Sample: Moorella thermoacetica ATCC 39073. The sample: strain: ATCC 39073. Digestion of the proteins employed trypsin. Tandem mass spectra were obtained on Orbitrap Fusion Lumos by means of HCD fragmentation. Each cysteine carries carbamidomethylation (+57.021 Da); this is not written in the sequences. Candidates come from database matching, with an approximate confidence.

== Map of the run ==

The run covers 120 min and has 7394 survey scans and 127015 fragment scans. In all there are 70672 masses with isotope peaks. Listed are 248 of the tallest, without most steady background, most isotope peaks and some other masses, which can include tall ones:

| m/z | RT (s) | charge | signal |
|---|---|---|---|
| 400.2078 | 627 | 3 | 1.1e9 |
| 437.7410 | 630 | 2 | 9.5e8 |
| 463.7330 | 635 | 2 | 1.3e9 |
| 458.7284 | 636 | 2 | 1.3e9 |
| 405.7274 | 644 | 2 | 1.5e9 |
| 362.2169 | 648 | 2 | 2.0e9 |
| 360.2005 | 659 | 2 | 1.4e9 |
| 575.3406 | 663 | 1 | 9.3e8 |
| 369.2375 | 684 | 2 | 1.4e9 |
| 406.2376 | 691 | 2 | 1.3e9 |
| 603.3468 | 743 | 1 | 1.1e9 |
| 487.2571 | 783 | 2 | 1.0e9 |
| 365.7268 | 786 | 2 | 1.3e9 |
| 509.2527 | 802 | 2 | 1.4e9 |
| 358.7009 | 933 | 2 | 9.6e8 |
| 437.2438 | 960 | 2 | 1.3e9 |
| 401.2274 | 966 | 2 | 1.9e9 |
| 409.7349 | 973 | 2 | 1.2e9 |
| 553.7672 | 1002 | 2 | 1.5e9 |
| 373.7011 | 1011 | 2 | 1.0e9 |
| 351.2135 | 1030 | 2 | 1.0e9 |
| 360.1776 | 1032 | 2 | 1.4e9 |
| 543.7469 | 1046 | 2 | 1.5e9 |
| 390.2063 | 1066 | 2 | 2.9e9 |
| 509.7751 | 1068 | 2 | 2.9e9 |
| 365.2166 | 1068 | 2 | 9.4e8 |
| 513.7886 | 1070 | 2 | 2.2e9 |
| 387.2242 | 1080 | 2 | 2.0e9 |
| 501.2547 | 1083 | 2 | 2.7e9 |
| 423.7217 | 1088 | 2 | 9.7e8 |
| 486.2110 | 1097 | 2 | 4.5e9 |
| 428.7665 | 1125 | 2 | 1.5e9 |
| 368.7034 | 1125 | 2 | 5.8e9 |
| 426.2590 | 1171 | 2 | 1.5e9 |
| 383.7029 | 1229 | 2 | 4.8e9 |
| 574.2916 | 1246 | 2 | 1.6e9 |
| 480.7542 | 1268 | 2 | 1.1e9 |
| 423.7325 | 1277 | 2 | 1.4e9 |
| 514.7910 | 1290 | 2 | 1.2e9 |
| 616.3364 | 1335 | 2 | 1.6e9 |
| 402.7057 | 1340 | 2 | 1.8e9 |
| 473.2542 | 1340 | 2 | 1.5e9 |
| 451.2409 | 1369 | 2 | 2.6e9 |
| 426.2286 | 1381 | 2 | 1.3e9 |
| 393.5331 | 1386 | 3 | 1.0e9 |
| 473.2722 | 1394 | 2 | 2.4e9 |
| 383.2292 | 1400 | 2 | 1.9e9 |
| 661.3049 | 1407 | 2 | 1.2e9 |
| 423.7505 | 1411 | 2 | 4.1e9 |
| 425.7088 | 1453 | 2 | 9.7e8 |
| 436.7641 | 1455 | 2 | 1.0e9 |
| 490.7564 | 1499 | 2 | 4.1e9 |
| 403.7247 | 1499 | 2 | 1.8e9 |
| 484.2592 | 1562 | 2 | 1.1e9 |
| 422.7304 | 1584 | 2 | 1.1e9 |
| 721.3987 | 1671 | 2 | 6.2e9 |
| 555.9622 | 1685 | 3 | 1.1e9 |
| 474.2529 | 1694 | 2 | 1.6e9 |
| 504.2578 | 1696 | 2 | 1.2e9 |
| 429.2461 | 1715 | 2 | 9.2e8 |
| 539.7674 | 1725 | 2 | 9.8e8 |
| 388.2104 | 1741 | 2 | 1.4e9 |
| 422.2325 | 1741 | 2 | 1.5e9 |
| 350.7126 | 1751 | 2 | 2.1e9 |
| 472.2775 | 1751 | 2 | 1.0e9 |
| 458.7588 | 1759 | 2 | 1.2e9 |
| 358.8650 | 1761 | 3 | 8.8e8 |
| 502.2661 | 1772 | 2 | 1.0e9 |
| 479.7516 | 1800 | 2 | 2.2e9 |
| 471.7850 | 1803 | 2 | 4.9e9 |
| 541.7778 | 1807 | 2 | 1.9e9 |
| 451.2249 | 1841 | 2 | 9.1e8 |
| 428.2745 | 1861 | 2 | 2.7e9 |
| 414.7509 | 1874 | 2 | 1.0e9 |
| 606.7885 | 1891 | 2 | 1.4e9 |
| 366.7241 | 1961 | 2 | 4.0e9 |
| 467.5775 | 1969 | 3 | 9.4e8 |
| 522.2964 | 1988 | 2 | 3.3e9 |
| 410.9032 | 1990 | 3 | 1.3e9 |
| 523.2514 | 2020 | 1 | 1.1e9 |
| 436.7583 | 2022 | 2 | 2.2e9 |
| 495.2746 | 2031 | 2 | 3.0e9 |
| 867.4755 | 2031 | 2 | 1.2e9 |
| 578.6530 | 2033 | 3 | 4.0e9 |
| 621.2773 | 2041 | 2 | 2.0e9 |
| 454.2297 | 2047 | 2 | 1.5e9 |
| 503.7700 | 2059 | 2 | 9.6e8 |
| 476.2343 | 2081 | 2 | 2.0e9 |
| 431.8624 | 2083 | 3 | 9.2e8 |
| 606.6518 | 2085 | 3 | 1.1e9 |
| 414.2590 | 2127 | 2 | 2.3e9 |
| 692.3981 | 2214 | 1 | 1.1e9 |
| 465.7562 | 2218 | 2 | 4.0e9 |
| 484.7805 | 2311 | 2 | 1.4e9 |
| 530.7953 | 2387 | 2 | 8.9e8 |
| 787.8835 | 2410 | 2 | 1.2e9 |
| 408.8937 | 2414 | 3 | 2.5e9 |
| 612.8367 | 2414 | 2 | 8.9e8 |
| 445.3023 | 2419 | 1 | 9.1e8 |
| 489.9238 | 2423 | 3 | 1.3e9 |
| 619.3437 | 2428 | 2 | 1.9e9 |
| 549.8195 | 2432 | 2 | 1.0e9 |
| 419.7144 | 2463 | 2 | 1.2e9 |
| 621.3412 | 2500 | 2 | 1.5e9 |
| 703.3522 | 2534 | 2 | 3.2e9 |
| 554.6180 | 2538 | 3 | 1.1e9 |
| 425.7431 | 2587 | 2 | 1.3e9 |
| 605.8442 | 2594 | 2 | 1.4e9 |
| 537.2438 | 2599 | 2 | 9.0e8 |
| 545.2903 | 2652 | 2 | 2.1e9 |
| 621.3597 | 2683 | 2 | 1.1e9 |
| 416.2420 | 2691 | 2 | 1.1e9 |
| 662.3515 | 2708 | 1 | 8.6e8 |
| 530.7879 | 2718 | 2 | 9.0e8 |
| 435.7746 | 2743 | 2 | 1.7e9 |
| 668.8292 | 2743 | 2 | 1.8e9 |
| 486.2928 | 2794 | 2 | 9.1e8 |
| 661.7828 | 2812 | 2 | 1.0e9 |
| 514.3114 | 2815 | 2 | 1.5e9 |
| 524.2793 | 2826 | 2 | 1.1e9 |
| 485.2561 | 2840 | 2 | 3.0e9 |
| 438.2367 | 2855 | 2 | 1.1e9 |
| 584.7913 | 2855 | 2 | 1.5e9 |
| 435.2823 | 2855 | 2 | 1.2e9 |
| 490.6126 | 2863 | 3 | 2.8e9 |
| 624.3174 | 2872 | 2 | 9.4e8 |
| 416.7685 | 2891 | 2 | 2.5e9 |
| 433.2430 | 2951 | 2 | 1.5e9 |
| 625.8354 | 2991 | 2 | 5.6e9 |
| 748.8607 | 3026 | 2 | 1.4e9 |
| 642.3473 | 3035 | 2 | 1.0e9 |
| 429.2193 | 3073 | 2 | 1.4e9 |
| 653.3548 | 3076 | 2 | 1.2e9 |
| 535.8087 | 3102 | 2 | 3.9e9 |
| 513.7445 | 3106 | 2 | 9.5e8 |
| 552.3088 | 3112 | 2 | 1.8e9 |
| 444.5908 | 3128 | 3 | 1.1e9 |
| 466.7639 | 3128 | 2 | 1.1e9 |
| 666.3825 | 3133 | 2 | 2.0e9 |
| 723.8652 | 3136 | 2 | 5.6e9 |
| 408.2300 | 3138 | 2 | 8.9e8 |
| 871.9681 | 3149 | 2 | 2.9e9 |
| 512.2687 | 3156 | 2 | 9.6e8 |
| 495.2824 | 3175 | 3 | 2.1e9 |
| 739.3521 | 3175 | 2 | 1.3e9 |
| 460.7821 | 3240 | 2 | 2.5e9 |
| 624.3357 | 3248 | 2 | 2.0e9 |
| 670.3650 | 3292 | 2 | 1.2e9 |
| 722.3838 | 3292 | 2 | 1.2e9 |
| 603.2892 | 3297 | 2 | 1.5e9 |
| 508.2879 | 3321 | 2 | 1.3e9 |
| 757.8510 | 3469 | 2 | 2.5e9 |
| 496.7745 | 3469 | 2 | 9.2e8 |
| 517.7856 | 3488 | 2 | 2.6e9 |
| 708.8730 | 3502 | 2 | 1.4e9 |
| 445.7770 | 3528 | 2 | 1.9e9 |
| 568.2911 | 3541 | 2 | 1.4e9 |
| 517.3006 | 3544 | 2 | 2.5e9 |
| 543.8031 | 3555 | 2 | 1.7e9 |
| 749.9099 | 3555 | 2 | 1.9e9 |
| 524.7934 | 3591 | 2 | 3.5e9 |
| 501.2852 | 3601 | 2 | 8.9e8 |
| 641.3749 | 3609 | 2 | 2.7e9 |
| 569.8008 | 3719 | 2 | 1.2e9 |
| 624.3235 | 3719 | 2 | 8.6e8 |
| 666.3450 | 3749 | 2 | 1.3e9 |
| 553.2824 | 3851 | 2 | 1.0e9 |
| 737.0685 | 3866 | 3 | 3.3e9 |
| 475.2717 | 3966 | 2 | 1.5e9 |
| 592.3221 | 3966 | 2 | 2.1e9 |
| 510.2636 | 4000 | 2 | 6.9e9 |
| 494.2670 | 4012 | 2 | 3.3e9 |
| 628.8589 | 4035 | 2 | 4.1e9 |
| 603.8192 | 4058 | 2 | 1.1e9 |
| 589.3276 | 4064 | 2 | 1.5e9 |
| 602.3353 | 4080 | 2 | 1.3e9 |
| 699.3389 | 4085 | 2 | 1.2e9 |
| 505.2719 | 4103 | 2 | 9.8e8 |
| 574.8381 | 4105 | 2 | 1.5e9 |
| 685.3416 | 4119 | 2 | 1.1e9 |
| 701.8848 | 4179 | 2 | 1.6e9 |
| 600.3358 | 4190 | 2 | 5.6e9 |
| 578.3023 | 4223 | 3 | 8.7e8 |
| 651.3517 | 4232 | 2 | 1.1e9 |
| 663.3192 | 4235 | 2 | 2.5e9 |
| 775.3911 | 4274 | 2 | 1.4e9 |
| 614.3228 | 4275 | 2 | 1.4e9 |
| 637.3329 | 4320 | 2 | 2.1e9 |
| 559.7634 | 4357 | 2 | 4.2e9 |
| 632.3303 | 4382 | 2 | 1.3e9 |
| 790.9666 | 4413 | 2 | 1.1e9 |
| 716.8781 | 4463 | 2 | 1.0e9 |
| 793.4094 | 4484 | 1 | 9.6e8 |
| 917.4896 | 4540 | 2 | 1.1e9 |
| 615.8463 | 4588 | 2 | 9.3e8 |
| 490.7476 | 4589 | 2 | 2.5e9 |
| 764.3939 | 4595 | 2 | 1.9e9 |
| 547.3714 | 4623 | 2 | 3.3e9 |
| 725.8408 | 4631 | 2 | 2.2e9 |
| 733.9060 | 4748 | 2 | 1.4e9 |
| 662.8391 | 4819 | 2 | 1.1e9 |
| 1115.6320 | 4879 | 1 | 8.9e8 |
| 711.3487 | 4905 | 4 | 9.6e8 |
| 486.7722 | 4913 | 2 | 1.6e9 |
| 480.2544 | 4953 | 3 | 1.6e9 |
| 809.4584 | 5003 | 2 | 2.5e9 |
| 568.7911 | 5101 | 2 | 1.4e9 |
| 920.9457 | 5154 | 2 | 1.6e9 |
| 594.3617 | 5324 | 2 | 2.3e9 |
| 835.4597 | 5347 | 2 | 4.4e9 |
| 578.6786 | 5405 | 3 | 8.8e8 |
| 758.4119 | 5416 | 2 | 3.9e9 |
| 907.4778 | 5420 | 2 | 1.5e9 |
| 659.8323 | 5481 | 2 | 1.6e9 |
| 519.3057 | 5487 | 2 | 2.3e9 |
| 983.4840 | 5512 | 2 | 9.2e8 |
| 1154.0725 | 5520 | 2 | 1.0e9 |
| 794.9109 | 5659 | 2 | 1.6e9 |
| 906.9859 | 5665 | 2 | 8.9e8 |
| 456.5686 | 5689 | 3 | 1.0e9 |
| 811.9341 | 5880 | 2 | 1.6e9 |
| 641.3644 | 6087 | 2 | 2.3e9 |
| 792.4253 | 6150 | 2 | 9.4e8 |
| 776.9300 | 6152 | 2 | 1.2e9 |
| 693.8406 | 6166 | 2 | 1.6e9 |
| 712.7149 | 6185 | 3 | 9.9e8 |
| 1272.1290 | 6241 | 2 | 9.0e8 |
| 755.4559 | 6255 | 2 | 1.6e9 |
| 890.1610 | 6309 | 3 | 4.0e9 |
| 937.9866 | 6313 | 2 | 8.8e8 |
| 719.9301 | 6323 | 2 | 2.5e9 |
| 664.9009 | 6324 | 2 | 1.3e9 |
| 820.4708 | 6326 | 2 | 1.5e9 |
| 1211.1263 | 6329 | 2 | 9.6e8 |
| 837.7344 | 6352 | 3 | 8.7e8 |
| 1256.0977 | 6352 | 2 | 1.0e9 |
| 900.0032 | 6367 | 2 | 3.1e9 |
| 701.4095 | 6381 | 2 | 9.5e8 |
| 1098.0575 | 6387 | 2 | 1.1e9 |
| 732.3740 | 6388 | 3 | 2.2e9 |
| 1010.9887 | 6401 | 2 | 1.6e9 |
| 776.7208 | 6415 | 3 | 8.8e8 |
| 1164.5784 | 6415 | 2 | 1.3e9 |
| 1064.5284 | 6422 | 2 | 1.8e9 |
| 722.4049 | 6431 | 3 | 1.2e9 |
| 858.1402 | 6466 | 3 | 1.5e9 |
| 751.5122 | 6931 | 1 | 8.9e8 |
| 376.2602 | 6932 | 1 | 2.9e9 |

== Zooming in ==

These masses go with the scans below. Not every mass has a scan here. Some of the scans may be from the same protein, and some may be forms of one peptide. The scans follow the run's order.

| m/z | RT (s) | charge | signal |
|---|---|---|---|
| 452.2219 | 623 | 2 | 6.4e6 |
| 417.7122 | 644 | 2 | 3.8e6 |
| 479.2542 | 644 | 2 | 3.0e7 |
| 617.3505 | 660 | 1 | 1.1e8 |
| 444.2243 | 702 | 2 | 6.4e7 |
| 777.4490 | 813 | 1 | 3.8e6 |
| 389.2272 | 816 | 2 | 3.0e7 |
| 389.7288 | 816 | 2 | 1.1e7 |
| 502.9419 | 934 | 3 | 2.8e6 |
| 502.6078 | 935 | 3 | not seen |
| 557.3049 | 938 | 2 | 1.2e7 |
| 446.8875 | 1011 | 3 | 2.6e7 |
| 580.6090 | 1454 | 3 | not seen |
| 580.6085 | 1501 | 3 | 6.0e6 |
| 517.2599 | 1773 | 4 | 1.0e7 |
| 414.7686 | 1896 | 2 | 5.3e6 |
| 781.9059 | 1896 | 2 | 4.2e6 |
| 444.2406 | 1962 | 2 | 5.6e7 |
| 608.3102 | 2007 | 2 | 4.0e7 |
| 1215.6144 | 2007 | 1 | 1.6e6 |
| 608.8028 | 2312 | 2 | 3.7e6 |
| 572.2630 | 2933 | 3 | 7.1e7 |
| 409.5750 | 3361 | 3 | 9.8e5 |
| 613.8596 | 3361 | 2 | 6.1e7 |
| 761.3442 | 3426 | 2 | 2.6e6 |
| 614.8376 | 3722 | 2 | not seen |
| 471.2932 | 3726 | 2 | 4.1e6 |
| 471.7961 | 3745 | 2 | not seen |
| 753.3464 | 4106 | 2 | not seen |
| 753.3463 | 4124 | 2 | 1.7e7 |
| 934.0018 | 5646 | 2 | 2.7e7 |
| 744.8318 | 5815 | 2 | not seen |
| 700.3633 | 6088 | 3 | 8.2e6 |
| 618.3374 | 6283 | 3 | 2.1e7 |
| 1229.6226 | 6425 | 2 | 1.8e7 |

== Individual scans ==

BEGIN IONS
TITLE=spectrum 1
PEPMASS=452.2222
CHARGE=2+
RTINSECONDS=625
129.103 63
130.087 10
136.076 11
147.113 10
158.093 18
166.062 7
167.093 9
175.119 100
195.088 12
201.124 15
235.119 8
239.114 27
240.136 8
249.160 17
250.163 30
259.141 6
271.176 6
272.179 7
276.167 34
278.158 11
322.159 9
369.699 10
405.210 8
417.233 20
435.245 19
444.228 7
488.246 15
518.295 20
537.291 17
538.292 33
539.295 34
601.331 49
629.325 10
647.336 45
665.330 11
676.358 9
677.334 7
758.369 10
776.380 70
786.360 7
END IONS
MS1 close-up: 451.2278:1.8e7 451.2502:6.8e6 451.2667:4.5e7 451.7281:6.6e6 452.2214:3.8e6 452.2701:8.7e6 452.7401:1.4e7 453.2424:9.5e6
Matches:
1) THLETM[Oxidation]R - high, 95%
From: BREX system P-loop protein BrxC (Moth_2242, Q2RGB0)
Peak annotations: y1-NH3 158.093, y1 175.119, b2 239.114, y2 322.159, y4-CH4SO 488.246, y5-CH4SO 601.331, y5 665.330
Apparently also in the isolation window: KEEIETR, 2+, precursor 452.74. Ions: y2 276.167, y3 405.210, y4 518.295, y5 647.336, y6 776.380

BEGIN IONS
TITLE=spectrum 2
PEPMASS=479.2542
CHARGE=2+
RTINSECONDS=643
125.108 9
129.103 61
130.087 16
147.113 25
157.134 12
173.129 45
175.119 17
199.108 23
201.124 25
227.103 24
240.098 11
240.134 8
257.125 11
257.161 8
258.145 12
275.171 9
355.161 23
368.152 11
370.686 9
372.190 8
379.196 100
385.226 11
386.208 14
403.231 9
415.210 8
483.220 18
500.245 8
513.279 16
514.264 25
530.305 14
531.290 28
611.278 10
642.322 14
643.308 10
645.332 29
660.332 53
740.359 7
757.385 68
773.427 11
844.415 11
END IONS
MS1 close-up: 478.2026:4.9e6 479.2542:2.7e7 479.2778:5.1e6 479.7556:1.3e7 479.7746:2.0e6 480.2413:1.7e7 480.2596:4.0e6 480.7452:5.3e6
Matches:
1) LSPEQQQK - very high, 99%
From: BREX system P-loop protein BrxC (Moth_2242, Q2RGB0)
Peak annotations: y1-H2O 129.103, y1-NH3 130.087, y1 147.113, a2 173.129, internal PE-CO 199.108, b2 201.124, internal PE 227.103, internal QQ 257.125, y2-H2O 257.161, y2-NH3 258.145, y2 275.171, internal PEQ 355.161, y6-NH3++ 370.686, y6++ 379.196, y3-NH3 386.208, y3 403.231, internal PEQQ 483.220, y4-H2O 513.279, y4-NH3 514.264, y4 531.290, internal PEQQQ 611.278, y5-H2O 642.322, y5-NH3 643.308, y5 660.332, y6-NH3 740.359, y6 757.385, y7 844.415

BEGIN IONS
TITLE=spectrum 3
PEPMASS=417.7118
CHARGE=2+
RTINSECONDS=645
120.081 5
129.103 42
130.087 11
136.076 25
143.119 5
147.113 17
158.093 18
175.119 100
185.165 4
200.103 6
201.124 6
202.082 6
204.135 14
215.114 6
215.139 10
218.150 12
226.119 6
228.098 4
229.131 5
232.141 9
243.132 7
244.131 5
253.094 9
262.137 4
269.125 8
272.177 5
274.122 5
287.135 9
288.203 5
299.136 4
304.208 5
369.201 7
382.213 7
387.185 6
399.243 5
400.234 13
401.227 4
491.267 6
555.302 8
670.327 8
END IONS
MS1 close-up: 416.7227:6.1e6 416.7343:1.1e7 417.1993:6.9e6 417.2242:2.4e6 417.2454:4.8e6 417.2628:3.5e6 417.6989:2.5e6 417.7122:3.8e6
Matches:
1) SNAAMAAAK - moderate, 75%
From: BREX system P-loop protein BrxC (Moth_2242, Q2RGB0), if the peptide is right
Peak annotations: y1-H2O 129.103, y1-NH3 130.087, y1 147.113, y2-NH3 201.124, b2 202.082, y2 218.150, y5 491.267

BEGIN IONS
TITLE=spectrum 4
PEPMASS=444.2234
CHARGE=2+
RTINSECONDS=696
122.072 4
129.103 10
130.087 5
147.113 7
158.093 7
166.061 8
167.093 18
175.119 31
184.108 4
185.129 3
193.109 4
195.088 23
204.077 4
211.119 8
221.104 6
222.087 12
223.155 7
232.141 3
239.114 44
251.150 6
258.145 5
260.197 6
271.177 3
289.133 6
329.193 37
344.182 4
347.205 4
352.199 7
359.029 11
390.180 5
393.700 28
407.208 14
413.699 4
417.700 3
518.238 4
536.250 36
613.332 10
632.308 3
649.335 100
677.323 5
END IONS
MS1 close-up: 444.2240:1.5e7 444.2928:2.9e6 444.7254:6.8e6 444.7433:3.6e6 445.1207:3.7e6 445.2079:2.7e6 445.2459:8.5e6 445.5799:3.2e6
Compared with scan 1, the neutral mass is about 16.00 Da lighter. The peaks in common include that scan's b2 and y1. Moved by the same mass: scan 1's y5 to 649.335.
Matches:
1) THLETMR - very high, 99%
From: BREX system P-loop protein BrxC (Moth_2242, Q2RGB0)
Peak annotations: y1-NH3 158.093, y1 175.119, a2 211.119, b2-H2O 221.104, internal HL-CO 223.155, b2 239.114, internal HL 251.150, y2-NH3 289.133, internal LET 344.182, b3 352.199, y3-NH3 390.180, y6++ 393.700, y3 407.208, y4-H2O 518.238, y4 536.250, y5-NH3 632.308, y5 649.335

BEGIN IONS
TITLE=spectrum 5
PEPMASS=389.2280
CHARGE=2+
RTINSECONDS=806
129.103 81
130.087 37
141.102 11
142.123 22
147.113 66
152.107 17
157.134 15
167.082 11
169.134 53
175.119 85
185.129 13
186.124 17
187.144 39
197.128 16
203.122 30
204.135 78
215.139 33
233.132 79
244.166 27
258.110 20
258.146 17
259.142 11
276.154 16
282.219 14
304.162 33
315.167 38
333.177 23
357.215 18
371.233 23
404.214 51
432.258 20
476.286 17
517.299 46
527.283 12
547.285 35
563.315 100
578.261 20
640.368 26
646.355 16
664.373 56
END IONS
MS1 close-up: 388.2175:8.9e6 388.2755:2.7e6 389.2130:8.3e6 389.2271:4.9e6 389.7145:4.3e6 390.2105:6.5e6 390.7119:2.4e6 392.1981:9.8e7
Matches:
1) LTSSTLR - high, 85%
From: BREX system P-loop protein BrxC (Moth_2242, Q2RGB0)
Peak annotations: y1 175.119, a2 187.144, b2-H2O 197.128, b2 215.139, y4 476.286, y5 563.315, y6-H2O 646.355

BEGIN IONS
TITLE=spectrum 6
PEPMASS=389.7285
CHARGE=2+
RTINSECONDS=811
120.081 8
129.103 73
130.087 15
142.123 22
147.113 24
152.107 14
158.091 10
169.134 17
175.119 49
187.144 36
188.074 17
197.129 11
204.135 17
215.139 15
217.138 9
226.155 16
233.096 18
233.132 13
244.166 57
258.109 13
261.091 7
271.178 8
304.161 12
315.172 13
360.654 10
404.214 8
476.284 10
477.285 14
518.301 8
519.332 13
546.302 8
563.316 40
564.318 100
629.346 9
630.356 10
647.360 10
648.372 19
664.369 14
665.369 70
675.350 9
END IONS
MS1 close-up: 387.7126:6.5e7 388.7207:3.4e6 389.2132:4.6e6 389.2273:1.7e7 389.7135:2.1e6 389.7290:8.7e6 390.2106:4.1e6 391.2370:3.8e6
Matches:
1) LTSSTLR selected as M+1 - very high, 98%
From: BREX system P-loop protein BrxC (Moth_2242, Q2RGB0)
Peak annotations: y1-NH3 158.091, y1 175.119, a2 187.144, b2-H2O 197.129, b2 215.139, y2-NH3 271.178, y4 476.284, y5 563.316, y5 M+1 564.318, y6 664.369, y6 M+1 665.369

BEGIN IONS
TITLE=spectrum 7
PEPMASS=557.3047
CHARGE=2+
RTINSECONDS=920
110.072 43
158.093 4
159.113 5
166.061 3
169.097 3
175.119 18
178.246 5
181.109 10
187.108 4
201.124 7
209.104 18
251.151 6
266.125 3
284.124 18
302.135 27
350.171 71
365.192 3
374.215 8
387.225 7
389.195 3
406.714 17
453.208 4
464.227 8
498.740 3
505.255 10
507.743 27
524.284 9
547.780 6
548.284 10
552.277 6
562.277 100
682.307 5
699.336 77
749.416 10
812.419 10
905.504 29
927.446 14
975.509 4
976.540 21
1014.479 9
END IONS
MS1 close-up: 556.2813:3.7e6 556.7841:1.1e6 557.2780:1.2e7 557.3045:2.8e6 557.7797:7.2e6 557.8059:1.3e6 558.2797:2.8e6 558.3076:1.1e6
Matches:
1) HAGVSVTTVSR - very high, 99%
From: Transcriptional regulator, LacI family (Moth_2273, Q2RG79)
Peak annotations: imm. H 110.072, y1-NH3 158.093, y1 175.119, a2 181.109, b2 209.104, b3 266.125, b4 365.192, internal VSVT 387.225, y7 749.416, y9 905.504, y10 976.540

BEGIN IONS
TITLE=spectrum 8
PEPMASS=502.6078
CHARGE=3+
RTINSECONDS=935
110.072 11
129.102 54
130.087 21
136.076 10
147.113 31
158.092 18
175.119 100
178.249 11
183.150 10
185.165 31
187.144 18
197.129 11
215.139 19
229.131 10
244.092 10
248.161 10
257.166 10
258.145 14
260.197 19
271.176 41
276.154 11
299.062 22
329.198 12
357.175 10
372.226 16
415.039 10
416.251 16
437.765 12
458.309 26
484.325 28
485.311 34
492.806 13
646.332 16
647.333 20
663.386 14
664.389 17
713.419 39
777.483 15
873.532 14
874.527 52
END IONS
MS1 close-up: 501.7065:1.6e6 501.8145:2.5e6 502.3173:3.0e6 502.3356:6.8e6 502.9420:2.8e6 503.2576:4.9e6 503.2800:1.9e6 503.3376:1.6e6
Matches:
1) VLNNSQHPISPATK - high, 90%
From: Transcriptional regulator, LacI family (Moth_2273, Q2RG79)
Peak annotations: imm. H 110.072, y1-H2O 129.102, y1-NH3 130.087, y1 147.113, a2 185.165, y2 248.161, internal SPAT 357.175, y4 416.251, y12++ 647.333, y7 713.419

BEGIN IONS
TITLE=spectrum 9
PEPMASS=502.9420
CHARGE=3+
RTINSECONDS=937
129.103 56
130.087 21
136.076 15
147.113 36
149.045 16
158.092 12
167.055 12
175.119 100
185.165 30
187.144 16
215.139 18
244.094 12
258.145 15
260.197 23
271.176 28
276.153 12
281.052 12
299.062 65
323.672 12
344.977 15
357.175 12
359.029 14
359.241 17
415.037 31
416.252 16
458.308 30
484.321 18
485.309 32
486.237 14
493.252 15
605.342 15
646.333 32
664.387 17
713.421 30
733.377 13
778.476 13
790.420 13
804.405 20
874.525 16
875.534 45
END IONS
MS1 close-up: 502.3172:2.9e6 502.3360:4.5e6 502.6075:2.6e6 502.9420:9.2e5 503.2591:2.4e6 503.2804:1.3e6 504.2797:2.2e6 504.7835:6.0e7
Matches:
1) VLNNSQHPISPATK selected as M+1 - low, 60%
From: Transcriptional regulator, LacI family (Moth_2273, Q2RG79), if the peptide is right
Peak annotations: y1-H2O 129.103, y1-NH3 130.087, y1 147.113, a2 185.165, y4 416.252, y7 713.421

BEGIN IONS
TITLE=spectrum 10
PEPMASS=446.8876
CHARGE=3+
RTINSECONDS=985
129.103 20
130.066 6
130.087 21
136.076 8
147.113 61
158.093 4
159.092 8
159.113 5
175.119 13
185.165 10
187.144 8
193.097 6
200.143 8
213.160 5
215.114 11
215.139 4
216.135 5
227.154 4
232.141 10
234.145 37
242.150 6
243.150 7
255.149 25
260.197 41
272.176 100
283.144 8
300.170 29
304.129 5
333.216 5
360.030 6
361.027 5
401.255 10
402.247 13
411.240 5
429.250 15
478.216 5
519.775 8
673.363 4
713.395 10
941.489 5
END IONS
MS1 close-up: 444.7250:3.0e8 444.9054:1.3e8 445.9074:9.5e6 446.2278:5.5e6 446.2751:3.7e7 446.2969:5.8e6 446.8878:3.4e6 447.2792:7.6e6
Matches:
1) AGGDPPMPERPSK - high, 90%
From: BREX system P-loop protein BrxC (Moth_2242, Q2RGB0)
Peak annotations: y1-H2O 129.103, y1-NH3 130.087, y1 147.113, a3 158.093, y2-H2O 216.135, y2 234.145, y9++ 519.775, y6 713.395, y8 941.489

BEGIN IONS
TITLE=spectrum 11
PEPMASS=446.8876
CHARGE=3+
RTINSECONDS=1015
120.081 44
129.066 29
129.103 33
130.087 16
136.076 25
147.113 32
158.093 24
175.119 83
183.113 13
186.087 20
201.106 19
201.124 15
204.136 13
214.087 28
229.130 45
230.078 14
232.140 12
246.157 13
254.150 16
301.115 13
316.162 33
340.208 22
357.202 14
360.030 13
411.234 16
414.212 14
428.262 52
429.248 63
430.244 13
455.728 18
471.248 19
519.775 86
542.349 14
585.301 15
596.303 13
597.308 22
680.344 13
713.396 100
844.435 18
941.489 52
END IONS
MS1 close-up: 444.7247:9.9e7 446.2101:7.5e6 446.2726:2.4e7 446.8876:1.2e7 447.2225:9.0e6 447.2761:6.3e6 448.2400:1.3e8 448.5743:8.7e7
The same precursor as scan 10 and at about the same time. Shared peaks include scan 10's y1, y6, y8 and y9++.
Matches:
1) AGGDPPMPERPSK - very high, 99%
From: BREX system P-loop protein BrxC (Moth_2242, Q2RGB0)
Peak annotations: b2 129.066, y1-H2O 129.103, y1-NH3 130.087, y1 147.113, a3 158.093, b3 186.087, internal GGD 230.078, b4 301.115, y6++ 357.202, y7-NH3++ 414.212, y8++ 471.248, y9++ 519.775, y6 713.396, y7 844.435, y8 941.489

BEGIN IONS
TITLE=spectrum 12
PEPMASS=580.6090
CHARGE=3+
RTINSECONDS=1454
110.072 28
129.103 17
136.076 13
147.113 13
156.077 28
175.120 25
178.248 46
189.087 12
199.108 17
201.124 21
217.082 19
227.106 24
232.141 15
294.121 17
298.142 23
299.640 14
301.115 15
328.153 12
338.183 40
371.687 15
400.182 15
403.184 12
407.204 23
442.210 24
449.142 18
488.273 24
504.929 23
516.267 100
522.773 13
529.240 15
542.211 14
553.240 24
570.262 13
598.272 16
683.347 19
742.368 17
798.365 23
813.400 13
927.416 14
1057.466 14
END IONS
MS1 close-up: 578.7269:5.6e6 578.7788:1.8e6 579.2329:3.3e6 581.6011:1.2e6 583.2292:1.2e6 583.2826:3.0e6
Matches:
1) HAHGLPEAEDLQSQAH - very high, 99%
From: BREX system P-loop protein BrxC (Moth_2242, Q2RGB0)
Peak annotations: imm. H 110.072, y1 156.077, internal PEA 298.142, b3-H2O 328.153, b7++ 371.687, b4 403.184, b8++ 407.204, y4 442.210, a5 488.273, b5 516.267, b10++ 529.240, internal PEAED 542.211, y5-NH3 553.240, y5 570.262, y6 683.347, b7 742.368, y7 798.365, b8 813.400, y8 927.416, b10 1057.466

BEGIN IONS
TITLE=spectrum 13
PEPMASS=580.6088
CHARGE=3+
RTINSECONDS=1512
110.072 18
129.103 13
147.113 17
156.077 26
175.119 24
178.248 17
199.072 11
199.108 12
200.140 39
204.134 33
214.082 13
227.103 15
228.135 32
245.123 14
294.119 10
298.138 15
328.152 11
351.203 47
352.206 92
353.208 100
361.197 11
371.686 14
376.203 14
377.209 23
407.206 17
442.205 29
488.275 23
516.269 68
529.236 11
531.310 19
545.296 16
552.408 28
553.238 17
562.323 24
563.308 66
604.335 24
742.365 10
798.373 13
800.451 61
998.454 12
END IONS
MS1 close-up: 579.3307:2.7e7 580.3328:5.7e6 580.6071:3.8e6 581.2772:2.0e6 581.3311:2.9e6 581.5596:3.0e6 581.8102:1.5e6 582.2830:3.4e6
Same precursor as scan 12. Recurring here: that scan's b5, b7, b7++, b8++, b10++, y1, y4 and y7.
Matches:
1) HAHGLPEAEDLQSQAH - high, 90%
From: BREX system P-loop protein BrxC (Moth_2242, Q2RGB0)
Peak annotations: imm. H 110.072, y1 156.077, internal PEA 298.138, b3-H2O 328.152, b7++ 371.686, b8++ 407.206, y4 442.205, a5 488.275, b5 516.269, b10++ 529.236, y5-NH3 553.238, b7 742.365, y7 798.373, y9 998.454

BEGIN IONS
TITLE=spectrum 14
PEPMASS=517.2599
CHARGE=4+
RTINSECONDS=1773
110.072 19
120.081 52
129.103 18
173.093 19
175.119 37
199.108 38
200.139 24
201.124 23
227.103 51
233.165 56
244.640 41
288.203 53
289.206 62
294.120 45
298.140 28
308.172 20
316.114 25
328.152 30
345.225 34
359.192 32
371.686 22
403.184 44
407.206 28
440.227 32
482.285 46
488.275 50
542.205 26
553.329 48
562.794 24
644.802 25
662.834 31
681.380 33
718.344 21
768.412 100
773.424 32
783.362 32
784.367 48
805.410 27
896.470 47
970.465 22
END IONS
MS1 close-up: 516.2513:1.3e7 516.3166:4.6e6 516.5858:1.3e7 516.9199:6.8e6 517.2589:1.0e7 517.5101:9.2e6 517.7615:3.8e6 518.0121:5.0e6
Against scan 12, the neutral mass is about 326.21 Da heavier. Shared peaks include scan 12's b4, b7++ and b8++. Shifted by that mass: that scan's y1 to 482.285 (y4 here), y4 to 768.412 (y7 here), y5 to 896.470 (y8 here).
Matches:
1) HAHGLPEAEDLQSQAHAVR - very high, 99%
From: BREX system P-loop protein BrxC (Moth_2242, Q2RGB0)
Peak annotations: imm. H 110.072, y1 175.119, internal PE-CO 199.108, internal PE 227.103, internal PEA 298.140, internal HGL 308.172, internal AED 316.114, b3-H2O 328.152, y3 345.225, b7++ 371.686, b4 403.184, b8++ 407.206, y8-NH3++ 440.227, y4 482.285, y10++ 562.794, y12++ 662.834, y6 681.380, y13-H2O++ 718.344, y7 768.412, b15-NH3++ 784.367, y8 896.470

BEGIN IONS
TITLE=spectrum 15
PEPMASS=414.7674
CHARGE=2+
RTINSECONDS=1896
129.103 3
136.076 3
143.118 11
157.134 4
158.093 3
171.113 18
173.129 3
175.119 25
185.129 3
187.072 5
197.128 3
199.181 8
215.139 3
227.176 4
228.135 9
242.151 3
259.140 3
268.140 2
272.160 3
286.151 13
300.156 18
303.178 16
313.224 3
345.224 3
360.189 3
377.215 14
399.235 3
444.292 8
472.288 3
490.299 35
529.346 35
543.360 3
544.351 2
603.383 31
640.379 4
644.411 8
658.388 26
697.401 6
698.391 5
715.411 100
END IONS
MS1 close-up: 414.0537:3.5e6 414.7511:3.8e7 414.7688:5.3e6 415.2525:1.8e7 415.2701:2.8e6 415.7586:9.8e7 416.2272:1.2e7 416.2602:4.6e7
Matches:
1) IATVVIGR - high, 90%
From: Transcriptional regulator, LacI family (Moth_2273, Q2RG79)
Peak annotations: a2 157.134, y1-NH3 158.093, y1 175.119, b2 185.129, y3 345.224, y4 444.292, y5 543.360, y6 644.411

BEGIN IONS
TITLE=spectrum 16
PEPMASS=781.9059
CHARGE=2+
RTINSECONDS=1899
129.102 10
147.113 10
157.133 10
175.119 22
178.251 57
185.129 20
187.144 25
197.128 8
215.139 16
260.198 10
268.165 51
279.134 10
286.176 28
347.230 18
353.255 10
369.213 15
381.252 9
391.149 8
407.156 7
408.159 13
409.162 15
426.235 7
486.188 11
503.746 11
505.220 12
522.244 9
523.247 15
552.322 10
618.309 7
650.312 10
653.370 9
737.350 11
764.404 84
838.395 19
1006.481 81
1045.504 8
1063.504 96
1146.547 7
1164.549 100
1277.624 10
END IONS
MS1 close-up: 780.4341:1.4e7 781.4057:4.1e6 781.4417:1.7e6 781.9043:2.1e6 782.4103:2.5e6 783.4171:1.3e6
Matches:
1) IATITGPATSTTASDR - very high, 99%
From: Transcriptional regulator, LacI family (Moth_2273, Q2RG79)
Peak annotations: a2 157.133, y1 175.119, b2 185.129, internal TI-CO 187.144, internal TI-H2O 197.128, internal TI 215.139, b3-H2O 268.165, b3 286.176, internal ITGP 369.213, b4-H2O 381.252, y10++ 503.746, y11-H2O++ 523.247, y6 650.312, y7 737.350, y8 838.395, y10 1006.481, y11-H2O 1045.504, y11 1063.504, y12-H2O 1146.547, y12 1164.549, y13 1277.624

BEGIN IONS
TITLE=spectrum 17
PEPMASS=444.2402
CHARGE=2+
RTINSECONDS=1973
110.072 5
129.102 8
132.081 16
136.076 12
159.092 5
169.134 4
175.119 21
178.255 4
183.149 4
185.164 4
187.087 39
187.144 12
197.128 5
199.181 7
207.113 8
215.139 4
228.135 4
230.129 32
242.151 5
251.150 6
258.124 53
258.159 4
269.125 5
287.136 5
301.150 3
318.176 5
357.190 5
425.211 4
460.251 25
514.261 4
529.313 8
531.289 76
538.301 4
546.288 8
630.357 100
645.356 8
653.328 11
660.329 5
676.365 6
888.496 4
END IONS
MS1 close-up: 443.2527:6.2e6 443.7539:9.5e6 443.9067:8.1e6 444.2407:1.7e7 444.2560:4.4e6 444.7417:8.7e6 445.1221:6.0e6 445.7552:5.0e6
Matches:
1) AWVAGVER - very high, 99%
From: BREX system P-loop protein BrxC (Moth_2242, Q2RGB0)
Peak annotations: imm. W 159.092, y1 175.119, internal VAG 228.135, a2 230.129, b2 258.124, y2-NH3 287.136, b3 357.190, y4 460.251, y5-NH3 514.261, y5 531.289, y6 630.357
Apparently also in the isolation window: AGLVDINGK, 2+, precursor 443.75. Ions: b3 242.151, y3 318.176, y5 546.288, y6 645.356

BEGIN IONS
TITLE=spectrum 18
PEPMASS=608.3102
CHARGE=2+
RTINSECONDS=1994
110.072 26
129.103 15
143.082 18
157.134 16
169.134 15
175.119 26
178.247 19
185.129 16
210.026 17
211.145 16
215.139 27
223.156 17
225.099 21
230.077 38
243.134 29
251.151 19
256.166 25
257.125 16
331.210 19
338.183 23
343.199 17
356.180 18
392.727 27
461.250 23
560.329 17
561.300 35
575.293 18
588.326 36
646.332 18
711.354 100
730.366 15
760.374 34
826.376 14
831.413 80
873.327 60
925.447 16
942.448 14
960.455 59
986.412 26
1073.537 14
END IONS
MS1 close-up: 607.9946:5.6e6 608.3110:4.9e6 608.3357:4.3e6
Matches:
1) AALEANANWQK - very high, 99%
From: BREX system P-loop protein BrxC (Moth_2242, Q2RGB0)
Peak annotations: y1-H2O 129.103, b2 143.082, b3 256.166, internal ANA 257.125, y3 461.250, y4 575.293, y5 646.332, y6 760.374, y7 831.413, y8-H2O 942.448, y8 960.455, y9 1073.537
Apparently also in the isolation window: HLSHLPVIVDPSHGTGR, 3+, precursor 608.00. Ions: y1 175.119, b2 251.151, b3 338.183, b5 588.326, y7 711.354, y8 826.376, y9 925.447

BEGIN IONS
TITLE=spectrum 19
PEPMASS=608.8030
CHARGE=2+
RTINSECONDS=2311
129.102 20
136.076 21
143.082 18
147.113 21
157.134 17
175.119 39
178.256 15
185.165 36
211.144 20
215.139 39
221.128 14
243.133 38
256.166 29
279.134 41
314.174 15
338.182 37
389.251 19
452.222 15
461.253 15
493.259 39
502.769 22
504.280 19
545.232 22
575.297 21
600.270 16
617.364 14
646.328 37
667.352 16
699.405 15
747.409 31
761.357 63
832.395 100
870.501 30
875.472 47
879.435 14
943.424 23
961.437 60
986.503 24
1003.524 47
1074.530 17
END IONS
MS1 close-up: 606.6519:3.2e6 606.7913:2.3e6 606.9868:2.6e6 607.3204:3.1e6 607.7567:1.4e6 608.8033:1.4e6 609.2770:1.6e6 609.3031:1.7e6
Against scan 18, this peptide measures about 0.99 Da heavier. Recurring here: scan 18's b2, b3, y3, y4 and y5. Shifted by that mass: scan 18's y6 to 761.357, y7 to 832.395, y8 to 961.437, y9 to 1074.530.
Matches:
1) AALEAN[Deamidated]ANWQK - very high, 99%
From: BREX system P-loop protein BrxC (Moth_2242, Q2RGB0)
Peak annotations: y1-H2O 129.102, b2 143.082, y1 147.113, b3 256.166, internal ALE 314.174, y3 461.253, y4 575.297, y5 646.328, y6 761.357, y7 832.395, y8-H2O 943.424, y8 961.437, y9 1074.530

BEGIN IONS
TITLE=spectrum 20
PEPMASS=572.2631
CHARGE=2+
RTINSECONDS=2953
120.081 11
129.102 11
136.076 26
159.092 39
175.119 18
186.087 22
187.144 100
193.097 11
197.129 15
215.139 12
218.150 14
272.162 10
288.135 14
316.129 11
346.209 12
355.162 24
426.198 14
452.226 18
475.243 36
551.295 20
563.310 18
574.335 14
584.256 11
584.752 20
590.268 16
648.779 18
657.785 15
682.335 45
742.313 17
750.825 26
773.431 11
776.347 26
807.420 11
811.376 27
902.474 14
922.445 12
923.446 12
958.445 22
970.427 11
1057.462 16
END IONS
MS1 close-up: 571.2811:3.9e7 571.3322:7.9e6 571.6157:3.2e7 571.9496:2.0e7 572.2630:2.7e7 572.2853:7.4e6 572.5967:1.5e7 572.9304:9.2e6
Matches:
1) ANFEMVYNR - high, 90%
From: BREX system P-loop protein BrxC (Moth_2242, Q2RGB0)
Peak annotations: imm. F 120.081, imm. Y 136.076, y1 175.119, b2 186.087, b3-NH3 316.129, y3 452.226, y4 551.295, y5 682.335, y6 811.376, y7 958.445

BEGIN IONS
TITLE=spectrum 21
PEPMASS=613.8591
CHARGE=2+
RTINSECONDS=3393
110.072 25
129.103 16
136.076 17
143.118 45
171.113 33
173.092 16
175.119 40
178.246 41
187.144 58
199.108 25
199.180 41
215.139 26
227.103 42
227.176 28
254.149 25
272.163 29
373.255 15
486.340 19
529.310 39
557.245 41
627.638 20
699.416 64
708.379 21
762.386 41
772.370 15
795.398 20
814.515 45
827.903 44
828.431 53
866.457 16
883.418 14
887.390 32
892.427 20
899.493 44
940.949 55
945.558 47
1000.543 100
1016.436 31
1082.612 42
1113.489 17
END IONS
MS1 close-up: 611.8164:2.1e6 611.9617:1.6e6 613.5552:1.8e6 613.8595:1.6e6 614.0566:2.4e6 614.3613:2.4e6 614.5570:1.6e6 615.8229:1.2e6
Matches:
1) ILTAEGIASVPR - high, 90%
From: BREX system P-loop protein BrxC (Moth_2242, Q2RGB0)
Peak annotations: y1 175.119, a2 199.180, b2 227.176, y5 529.310, y7 699.416, y9 899.493, y10 1000.543
Apparently also in the isolation window: VATLGEPEMGCSHHMGGTILVVR, 4+, precursor 613.55. Ions: b2 171.113, b3 272.163, y3 373.255, y4 486.340, y8 814.515, y9 945.558, y10 1082.612

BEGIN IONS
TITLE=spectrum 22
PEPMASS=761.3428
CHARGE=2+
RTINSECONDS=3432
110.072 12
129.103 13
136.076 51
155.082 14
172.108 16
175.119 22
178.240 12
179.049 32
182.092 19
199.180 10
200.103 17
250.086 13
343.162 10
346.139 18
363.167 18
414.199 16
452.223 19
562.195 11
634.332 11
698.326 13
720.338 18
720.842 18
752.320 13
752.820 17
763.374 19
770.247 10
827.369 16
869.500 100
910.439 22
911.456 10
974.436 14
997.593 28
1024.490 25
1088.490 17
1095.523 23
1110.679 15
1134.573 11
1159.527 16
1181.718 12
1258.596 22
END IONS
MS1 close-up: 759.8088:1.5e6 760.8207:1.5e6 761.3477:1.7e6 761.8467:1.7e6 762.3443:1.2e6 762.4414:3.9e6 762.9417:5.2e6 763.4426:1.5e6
Matches:
1) QAYANFEM[Oxidation]VYNR - very high, 99%
From: BREX system P-loop protein BrxC (Moth_2242, Q2RGB0)
Peak annotations: imm. Y 136.076, a2 172.108, y1 175.119, b2-H2O 182.092, b2 200.103, b3-NH3 346.139, b3 363.167, y3 452.223, y5-CH4SO 634.332, y5 698.326, p-NH3++ 752.820, y6-CH4SO 763.374, y6 827.369, y7-CH4SO 910.439, y7 974.436, y8-CH4SO 1024.490, y8 1088.490, y9-CH4SO 1095.523, y9 1159.527

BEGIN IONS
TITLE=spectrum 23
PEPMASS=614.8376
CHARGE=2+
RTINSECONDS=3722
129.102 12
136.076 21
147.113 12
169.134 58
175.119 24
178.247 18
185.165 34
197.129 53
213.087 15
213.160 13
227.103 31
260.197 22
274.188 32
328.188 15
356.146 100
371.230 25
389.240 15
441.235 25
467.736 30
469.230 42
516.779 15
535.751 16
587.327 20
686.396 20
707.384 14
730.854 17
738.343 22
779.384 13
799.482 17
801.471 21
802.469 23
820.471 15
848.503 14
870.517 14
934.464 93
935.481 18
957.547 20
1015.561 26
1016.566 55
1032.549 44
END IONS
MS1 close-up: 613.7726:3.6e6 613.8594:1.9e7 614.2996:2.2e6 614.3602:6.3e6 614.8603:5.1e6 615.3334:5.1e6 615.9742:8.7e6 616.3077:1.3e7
Matches:
1) PVPDIYQAVAR - very high, 99%
From: BREX system P-loop protein BrxC (Moth_2242, Q2RGB0)
Peak annotations: imm. Y 136.076, a2 169.134, y1 175.119, b2 197.129, y9++ 516.779, y6 707.384, y7 820.471, y9 1032.549

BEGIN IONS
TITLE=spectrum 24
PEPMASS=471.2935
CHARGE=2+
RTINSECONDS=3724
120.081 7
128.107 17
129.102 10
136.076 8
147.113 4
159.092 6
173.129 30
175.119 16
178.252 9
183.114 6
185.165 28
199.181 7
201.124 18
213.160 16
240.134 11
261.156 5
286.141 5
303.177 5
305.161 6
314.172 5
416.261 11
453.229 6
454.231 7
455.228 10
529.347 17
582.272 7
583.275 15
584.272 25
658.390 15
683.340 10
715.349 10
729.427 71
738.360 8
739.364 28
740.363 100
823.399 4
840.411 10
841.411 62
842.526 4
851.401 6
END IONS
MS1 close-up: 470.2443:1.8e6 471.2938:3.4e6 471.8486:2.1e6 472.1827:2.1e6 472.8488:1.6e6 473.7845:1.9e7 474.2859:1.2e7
Matches:
1) VLAELLAGR - very high, 99%
From: Transcriptional regulator, LacI family (Moth_2273, Q2RG79)
Peak annotations: y1 175.119, a2 185.165, b2 213.160, y3 303.177, internal LAE 314.172, y4 416.261, y5 529.347, y6 658.390, y7 729.427

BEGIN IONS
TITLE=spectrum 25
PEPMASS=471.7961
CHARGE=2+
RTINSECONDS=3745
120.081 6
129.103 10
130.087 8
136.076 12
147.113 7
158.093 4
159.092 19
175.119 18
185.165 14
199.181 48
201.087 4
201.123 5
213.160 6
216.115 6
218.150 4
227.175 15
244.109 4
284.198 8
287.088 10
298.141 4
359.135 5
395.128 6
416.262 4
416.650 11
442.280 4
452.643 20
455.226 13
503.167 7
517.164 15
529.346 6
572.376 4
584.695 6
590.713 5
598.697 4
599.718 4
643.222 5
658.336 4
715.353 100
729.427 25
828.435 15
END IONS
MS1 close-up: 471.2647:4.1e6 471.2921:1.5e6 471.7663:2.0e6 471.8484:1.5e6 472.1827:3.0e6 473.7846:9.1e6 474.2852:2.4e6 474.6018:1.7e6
Matches:
1) VLAELLAGR selected as M+1 - very high, 99%
From: Transcriptional regulator, LacI family (Moth_2273, Q2RG79)
Peak annotations: y1-NH3 158.093, y1 175.119, a2 185.165, b2 213.160, b3 284.198, y4 416.262, y5 529.346, y7 729.427

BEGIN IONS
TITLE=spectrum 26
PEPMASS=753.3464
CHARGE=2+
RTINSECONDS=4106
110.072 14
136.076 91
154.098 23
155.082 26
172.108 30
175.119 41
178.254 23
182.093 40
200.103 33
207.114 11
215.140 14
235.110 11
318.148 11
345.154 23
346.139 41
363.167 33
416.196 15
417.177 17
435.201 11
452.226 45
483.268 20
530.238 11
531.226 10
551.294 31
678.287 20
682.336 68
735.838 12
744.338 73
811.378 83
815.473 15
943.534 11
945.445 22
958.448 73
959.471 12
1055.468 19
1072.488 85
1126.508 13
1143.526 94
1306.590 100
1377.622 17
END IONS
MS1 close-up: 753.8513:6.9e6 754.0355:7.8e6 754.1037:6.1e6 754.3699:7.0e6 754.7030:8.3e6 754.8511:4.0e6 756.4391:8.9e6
Relative to scan 22, the neutral mass is about 15.99 Da lighter. The peaks in common include scan 22's b2, b3, y1 and y3. Moved by the same mass: scan 22's y5 to 682.336, y6 to 811.378, y7 to 958.448, y8 to 1072.488, y9 to 1143.526.
Matches:
1) QAYANFEMVYNR - very high, 99%
From: BREX system P-loop protein BrxC (Moth_2242, Q2RGB0)
Peak annotations: imm. Y 136.076, a2 172.108, y1 175.119, b2-H2O 182.093, b2 200.103, internal AY-CO 207.114, internal AY 235.110, b3-H2O 345.154, b3-NH3 346.139, b3 363.167, b4-H2O 416.196, b4-NH3 417.177, y3-NH3 435.201, y3 452.226, b5-H2O 530.238, b5-NH3 531.226, y4 551.294, b6-NH3 678.287, y5 682.336, p-H2O++ 744.338, y6 811.378, y7 958.448, y8-NH3 1055.468, y8 1072.488, y9-NH3 1126.508, y9 1143.526, y10 1306.590, y11 1377.622

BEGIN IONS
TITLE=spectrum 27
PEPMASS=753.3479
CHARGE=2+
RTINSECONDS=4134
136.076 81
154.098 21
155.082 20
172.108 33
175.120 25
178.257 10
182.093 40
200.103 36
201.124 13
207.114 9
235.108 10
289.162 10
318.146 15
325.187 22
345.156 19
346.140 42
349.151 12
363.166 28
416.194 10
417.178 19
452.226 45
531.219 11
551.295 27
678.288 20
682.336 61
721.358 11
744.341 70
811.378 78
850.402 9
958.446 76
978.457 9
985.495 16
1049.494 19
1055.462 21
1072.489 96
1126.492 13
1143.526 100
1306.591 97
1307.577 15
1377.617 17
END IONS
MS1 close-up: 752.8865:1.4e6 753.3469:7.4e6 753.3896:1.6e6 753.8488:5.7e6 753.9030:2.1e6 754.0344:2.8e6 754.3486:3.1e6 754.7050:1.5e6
Same precursor as scan 26 and at about the same time. The peaks in common include that scan's y4, y5, y6, y7, y8, y9, y10 and y11.
Matches:
1) QAYANFEMVYNR - very high, 99%
From: BREX system P-loop protein BrxC (Moth_2242, Q2RGB0)
Peak annotations: imm. Y 136.076, a2 172.108, y1 175.120, b2-H2O 182.093, b2 200.103, internal AY-CO 207.114, internal AY 235.108, y2 289.162, b3-H2O 345.156, b3-NH3 346.140, internal YAN 349.151, b3 363.166, b4-H2O 416.194, b4-NH3 417.178, y3 452.226, b5-NH3 531.219, y4 551.295, b6-NH3 678.288, y5 682.336, p-H2O++ 744.341, y6 811.378, y7 958.446, y8-NH3 1055.462, y8 1072.489, y9-NH3 1126.492, y9 1143.526, y10 1306.591, y11 1377.617

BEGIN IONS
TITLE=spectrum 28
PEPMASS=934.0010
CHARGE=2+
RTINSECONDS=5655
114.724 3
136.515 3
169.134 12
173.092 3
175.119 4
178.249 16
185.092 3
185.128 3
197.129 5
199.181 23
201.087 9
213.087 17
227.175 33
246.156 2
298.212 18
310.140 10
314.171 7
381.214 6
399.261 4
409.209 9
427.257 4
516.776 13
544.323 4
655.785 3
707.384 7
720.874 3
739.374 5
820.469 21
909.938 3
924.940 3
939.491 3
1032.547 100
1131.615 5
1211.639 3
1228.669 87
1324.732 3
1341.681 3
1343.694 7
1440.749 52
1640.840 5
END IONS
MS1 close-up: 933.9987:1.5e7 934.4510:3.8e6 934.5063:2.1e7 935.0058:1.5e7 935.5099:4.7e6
Relative to scan 23, the neutral mass is about 638.33 Da heavier. Shared peaks include that scan's y1, y6, y7, y9 and y9++.
Matches:
1) LLAEPDPVPDIYQAVAR - very high, 99%
From: BREX system P-loop protein BrxC (Moth_2242, Q2RGB0)
Peak annotations: internal PV-CO 169.134, internal AE-CO 173.092, y1 175.119, internal PD-CO 185.092, internal LA 185.128, internal PV 197.129, a2 199.181, internal AE 201.087, internal PD 213.087, b2 227.175, y2 246.156, b3 298.212, internal PDP 310.140, internal LAE 314.171, a4 399.261, internal PDPV 409.209, b4 427.257, y9++ 516.776, y5 544.323, y6 707.384, y13++ 720.874, y7 820.469, y9 1032.547, y10 1131.615, y11-NH3 1211.639, y11 1228.669, y12 1343.694, y13 1440.749, y15 1640.840

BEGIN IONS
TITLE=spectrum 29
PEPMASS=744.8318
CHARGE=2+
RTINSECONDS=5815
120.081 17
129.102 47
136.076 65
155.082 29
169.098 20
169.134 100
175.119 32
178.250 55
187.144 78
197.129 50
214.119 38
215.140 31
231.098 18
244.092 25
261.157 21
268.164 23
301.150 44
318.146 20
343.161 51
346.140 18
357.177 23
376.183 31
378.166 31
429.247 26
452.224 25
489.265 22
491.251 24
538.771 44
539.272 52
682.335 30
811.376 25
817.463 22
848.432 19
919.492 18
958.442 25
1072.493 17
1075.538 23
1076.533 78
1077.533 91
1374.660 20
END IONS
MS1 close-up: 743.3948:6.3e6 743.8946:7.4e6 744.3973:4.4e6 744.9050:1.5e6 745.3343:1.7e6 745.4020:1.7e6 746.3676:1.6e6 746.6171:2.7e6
Against scan 26, this peptide measures about 17.03 Da lighter. Recurring here: that scan's y1, y3, y5, y6, y7 and y8. Moved by the same mass: scan 26's b3 to 346.140.
Matches:
1) [Gln->pyro-Glu]-QAYANFEMVYNR - very high, 99%
From: BREX system P-loop protein BrxC (Moth_2242, Q2RGB0)
Peak annotations: imm. F 120.081, imm. Y 136.076, a2 155.082, y1 175.119, a3 318.146, b3 346.140, y3 452.224, y5 682.335, y6 811.376, y7 958.442, y8 1072.493

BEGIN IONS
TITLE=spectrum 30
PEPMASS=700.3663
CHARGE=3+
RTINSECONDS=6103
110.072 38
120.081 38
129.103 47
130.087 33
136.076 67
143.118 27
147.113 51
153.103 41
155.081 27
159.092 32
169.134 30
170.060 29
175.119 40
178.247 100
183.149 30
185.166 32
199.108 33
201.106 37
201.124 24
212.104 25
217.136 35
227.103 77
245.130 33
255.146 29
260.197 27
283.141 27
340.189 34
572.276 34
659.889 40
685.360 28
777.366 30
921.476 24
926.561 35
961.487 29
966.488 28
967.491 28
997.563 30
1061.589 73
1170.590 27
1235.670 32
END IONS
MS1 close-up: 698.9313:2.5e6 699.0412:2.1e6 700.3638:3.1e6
Matches:
1) GPGAITAIFAHNDLMAIGAMK - low, 60%
From: Transcriptional regulator, LacI family (Moth_2273, Q2RG79), if the peptide is right
Peak annotations: imm. H 110.072, imm. F 120.081, y1-H2O 129.103, y1-NH3 130.087, y1 147.113, b2 155.081, b3 212.104, a4 255.146, b4 283.141

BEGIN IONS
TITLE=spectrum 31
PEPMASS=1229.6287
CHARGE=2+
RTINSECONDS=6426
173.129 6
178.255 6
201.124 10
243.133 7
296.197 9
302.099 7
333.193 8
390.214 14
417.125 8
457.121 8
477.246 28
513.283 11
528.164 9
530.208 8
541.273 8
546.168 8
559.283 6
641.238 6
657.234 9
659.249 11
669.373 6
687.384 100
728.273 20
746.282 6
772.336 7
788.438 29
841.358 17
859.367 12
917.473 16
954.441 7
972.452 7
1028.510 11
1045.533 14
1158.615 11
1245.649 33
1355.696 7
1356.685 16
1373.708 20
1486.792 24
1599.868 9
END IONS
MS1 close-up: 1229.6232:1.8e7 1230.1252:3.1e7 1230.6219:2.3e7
Matches:
1) LSIEDDDALLQSLQETPLSGWK - very high, 99%
From: BREX system P-loop protein BrxC (Moth_2242, Q2RGB0)
Peak annotations: a2 173.129, b2 201.124, internal IE 243.133, b3-H2O 296.197, internal DDA 302.099, y2 333.193, y3 390.214, internal DDDA 417.125, y4 477.246, y6-H2O 669.373, y6 687.384, y7 788.438, b8-H2O 841.358, b8 859.367, y8 917.473, b9-H2O 954.441, b9 972.452, y9-NH3 1028.510, y9 1045.533, y10 1158.615, y11 1245.649, y12-H2O 1355.696, y12-NH3 1356.685, y12 1373.708, y13 1486.792, y14 1599.868

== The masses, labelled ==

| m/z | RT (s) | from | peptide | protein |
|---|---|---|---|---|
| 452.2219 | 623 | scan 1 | THLETM[Oxidation]R | BREX system P-loop protein BrxC (Q2RGB0) |
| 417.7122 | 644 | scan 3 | SNAAMAAAK (uncertain) | BREX system P-loop protein BrxC (Q2RGB0), if the peptide is right |
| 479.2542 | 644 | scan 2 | LSPEQQQK | BREX system P-loop protein BrxC (Q2RGB0) |
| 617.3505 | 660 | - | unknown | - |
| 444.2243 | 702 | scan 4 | THLETMR | BREX system P-loop protein BrxC (Q2RGB0) |
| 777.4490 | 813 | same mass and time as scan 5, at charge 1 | LTSSTLR | BREX system P-loop protein BrxC (Q2RGB0) |
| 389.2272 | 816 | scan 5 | LTSSTLR | BREX system P-loop protein BrxC (Q2RGB0) |
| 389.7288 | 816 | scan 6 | LTSSTLR selected as M+1 | BREX system P-loop protein BrxC (Q2RGB0) |
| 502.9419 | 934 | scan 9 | VLNNSQHPISPATK selected as M+1 (uncertain) | Transcriptional regulator, LacI family (Q2RG79), if the peptide is right |
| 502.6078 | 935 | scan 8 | VLNNSQHPISPATK | Transcriptional regulator, LacI family (Q2RG79) |
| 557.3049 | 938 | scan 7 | HAGVSVTTVSR | Transcriptional regulator, LacI family (Q2RG79) |
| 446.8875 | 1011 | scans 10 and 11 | AGGDPPMPERPSK | BREX system P-loop protein BrxC (Q2RGB0) |
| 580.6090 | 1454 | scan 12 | HAHGLPEAEDLQSQAH | BREX system P-loop protein BrxC (Q2RGB0) |
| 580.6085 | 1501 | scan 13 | HAHGLPEAEDLQSQAH | BREX system P-loop protein BrxC (Q2RGB0) |
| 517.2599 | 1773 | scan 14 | HAHGLPEAEDLQSQAHAVR | BREX system P-loop protein BrxC (Q2RGB0) |
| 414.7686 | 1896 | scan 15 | IATVVIGR | Transcriptional regulator, LacI family (Q2RG79) |
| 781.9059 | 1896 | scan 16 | IATITGPATSTTASDR | Transcriptional regulator, LacI family (Q2RG79) |
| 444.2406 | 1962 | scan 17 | AWVAGVER | BREX system P-loop protein BrxC (Q2RGB0) |
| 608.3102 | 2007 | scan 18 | AALEANANWQK | BREX system P-loop protein BrxC (Q2RGB0) |
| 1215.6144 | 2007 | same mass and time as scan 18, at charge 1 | AALEANANWQK | BREX system P-loop protein BrxC (Q2RGB0) |
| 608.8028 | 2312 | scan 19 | AALEAN[Deamidated]ANWQK | BREX system P-loop protein BrxC (Q2RGB0) |
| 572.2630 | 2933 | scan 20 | ANFEMVYNR | BREX system P-loop protein BrxC (Q2RGB0) |
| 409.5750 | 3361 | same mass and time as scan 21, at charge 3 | ILTAEGIASVPR | BREX system P-loop protein BrxC (Q2RGB0) |
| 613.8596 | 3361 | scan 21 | ILTAEGIASVPR | BREX system P-loop protein BrxC (Q2RGB0) |
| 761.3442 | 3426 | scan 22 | QAYANFEM[Oxidation]VYNR | BREX system P-loop protein BrxC (Q2RGB0) |
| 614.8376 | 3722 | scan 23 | PVPDIYQAVAR | BREX system P-loop protein BrxC (Q2RGB0) |
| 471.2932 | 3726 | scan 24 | VLAELLAGR | Transcriptional regulator, LacI family (Q2RG79) |
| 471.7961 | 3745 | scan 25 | VLAELLAGR selected as M+1 | Transcriptional regulator, LacI family (Q2RG79) |
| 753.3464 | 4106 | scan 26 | QAYANFEMVYNR | BREX system P-loop protein BrxC (Q2RGB0) |
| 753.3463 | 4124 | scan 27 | QAYANFEMVYNR | BREX system P-loop protein BrxC (Q2RGB0) |
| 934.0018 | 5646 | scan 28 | LLAEPDPVPDIYQAVAR | BREX system P-loop protein BrxC (Q2RGB0) |
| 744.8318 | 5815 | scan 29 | [Gln->pyro-Glu]-QAYANFEMVYNR | BREX system P-loop protein BrxC (Q2RGB0) |
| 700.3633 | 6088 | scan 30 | GPGAITAIFAHNDLMAIGAMK (uncertain) | Transcriptional regulator, LacI family (Q2RG79), if the peptide is right |
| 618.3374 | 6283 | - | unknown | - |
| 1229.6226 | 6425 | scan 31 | LSIEDDDALLQSLQETPLSGWK | BREX system P-loop protein BrxC (Q2RGB0) |

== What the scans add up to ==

- Scans 1, 2, 4, 5, 6, 10, 11, 12, 13, 14, 17, 18, 19, 20, 21, 22, 23, 26, 27, 28, 29 and 31: 14 peptides of BREX system P-loop protein BrxC (Moth_2242, Q2RGB0). These scans cover residues 904-923, 971-989, 994-1010, 1018-1029, 1032-1084, 1114-1120 and 1127-1134 of its 1148 residues. Scan 3 may belong here too.
- Scans 7, 8, 15, 16, 24 and 25: 5 peptides of Transcriptional regulator, LacI family (Moth_2273, Q2RG79). These scans cover residues 10-34, 142-149, 180-195 and 304-312 of its 333 residues. Scans 9 and 30 may belong here too.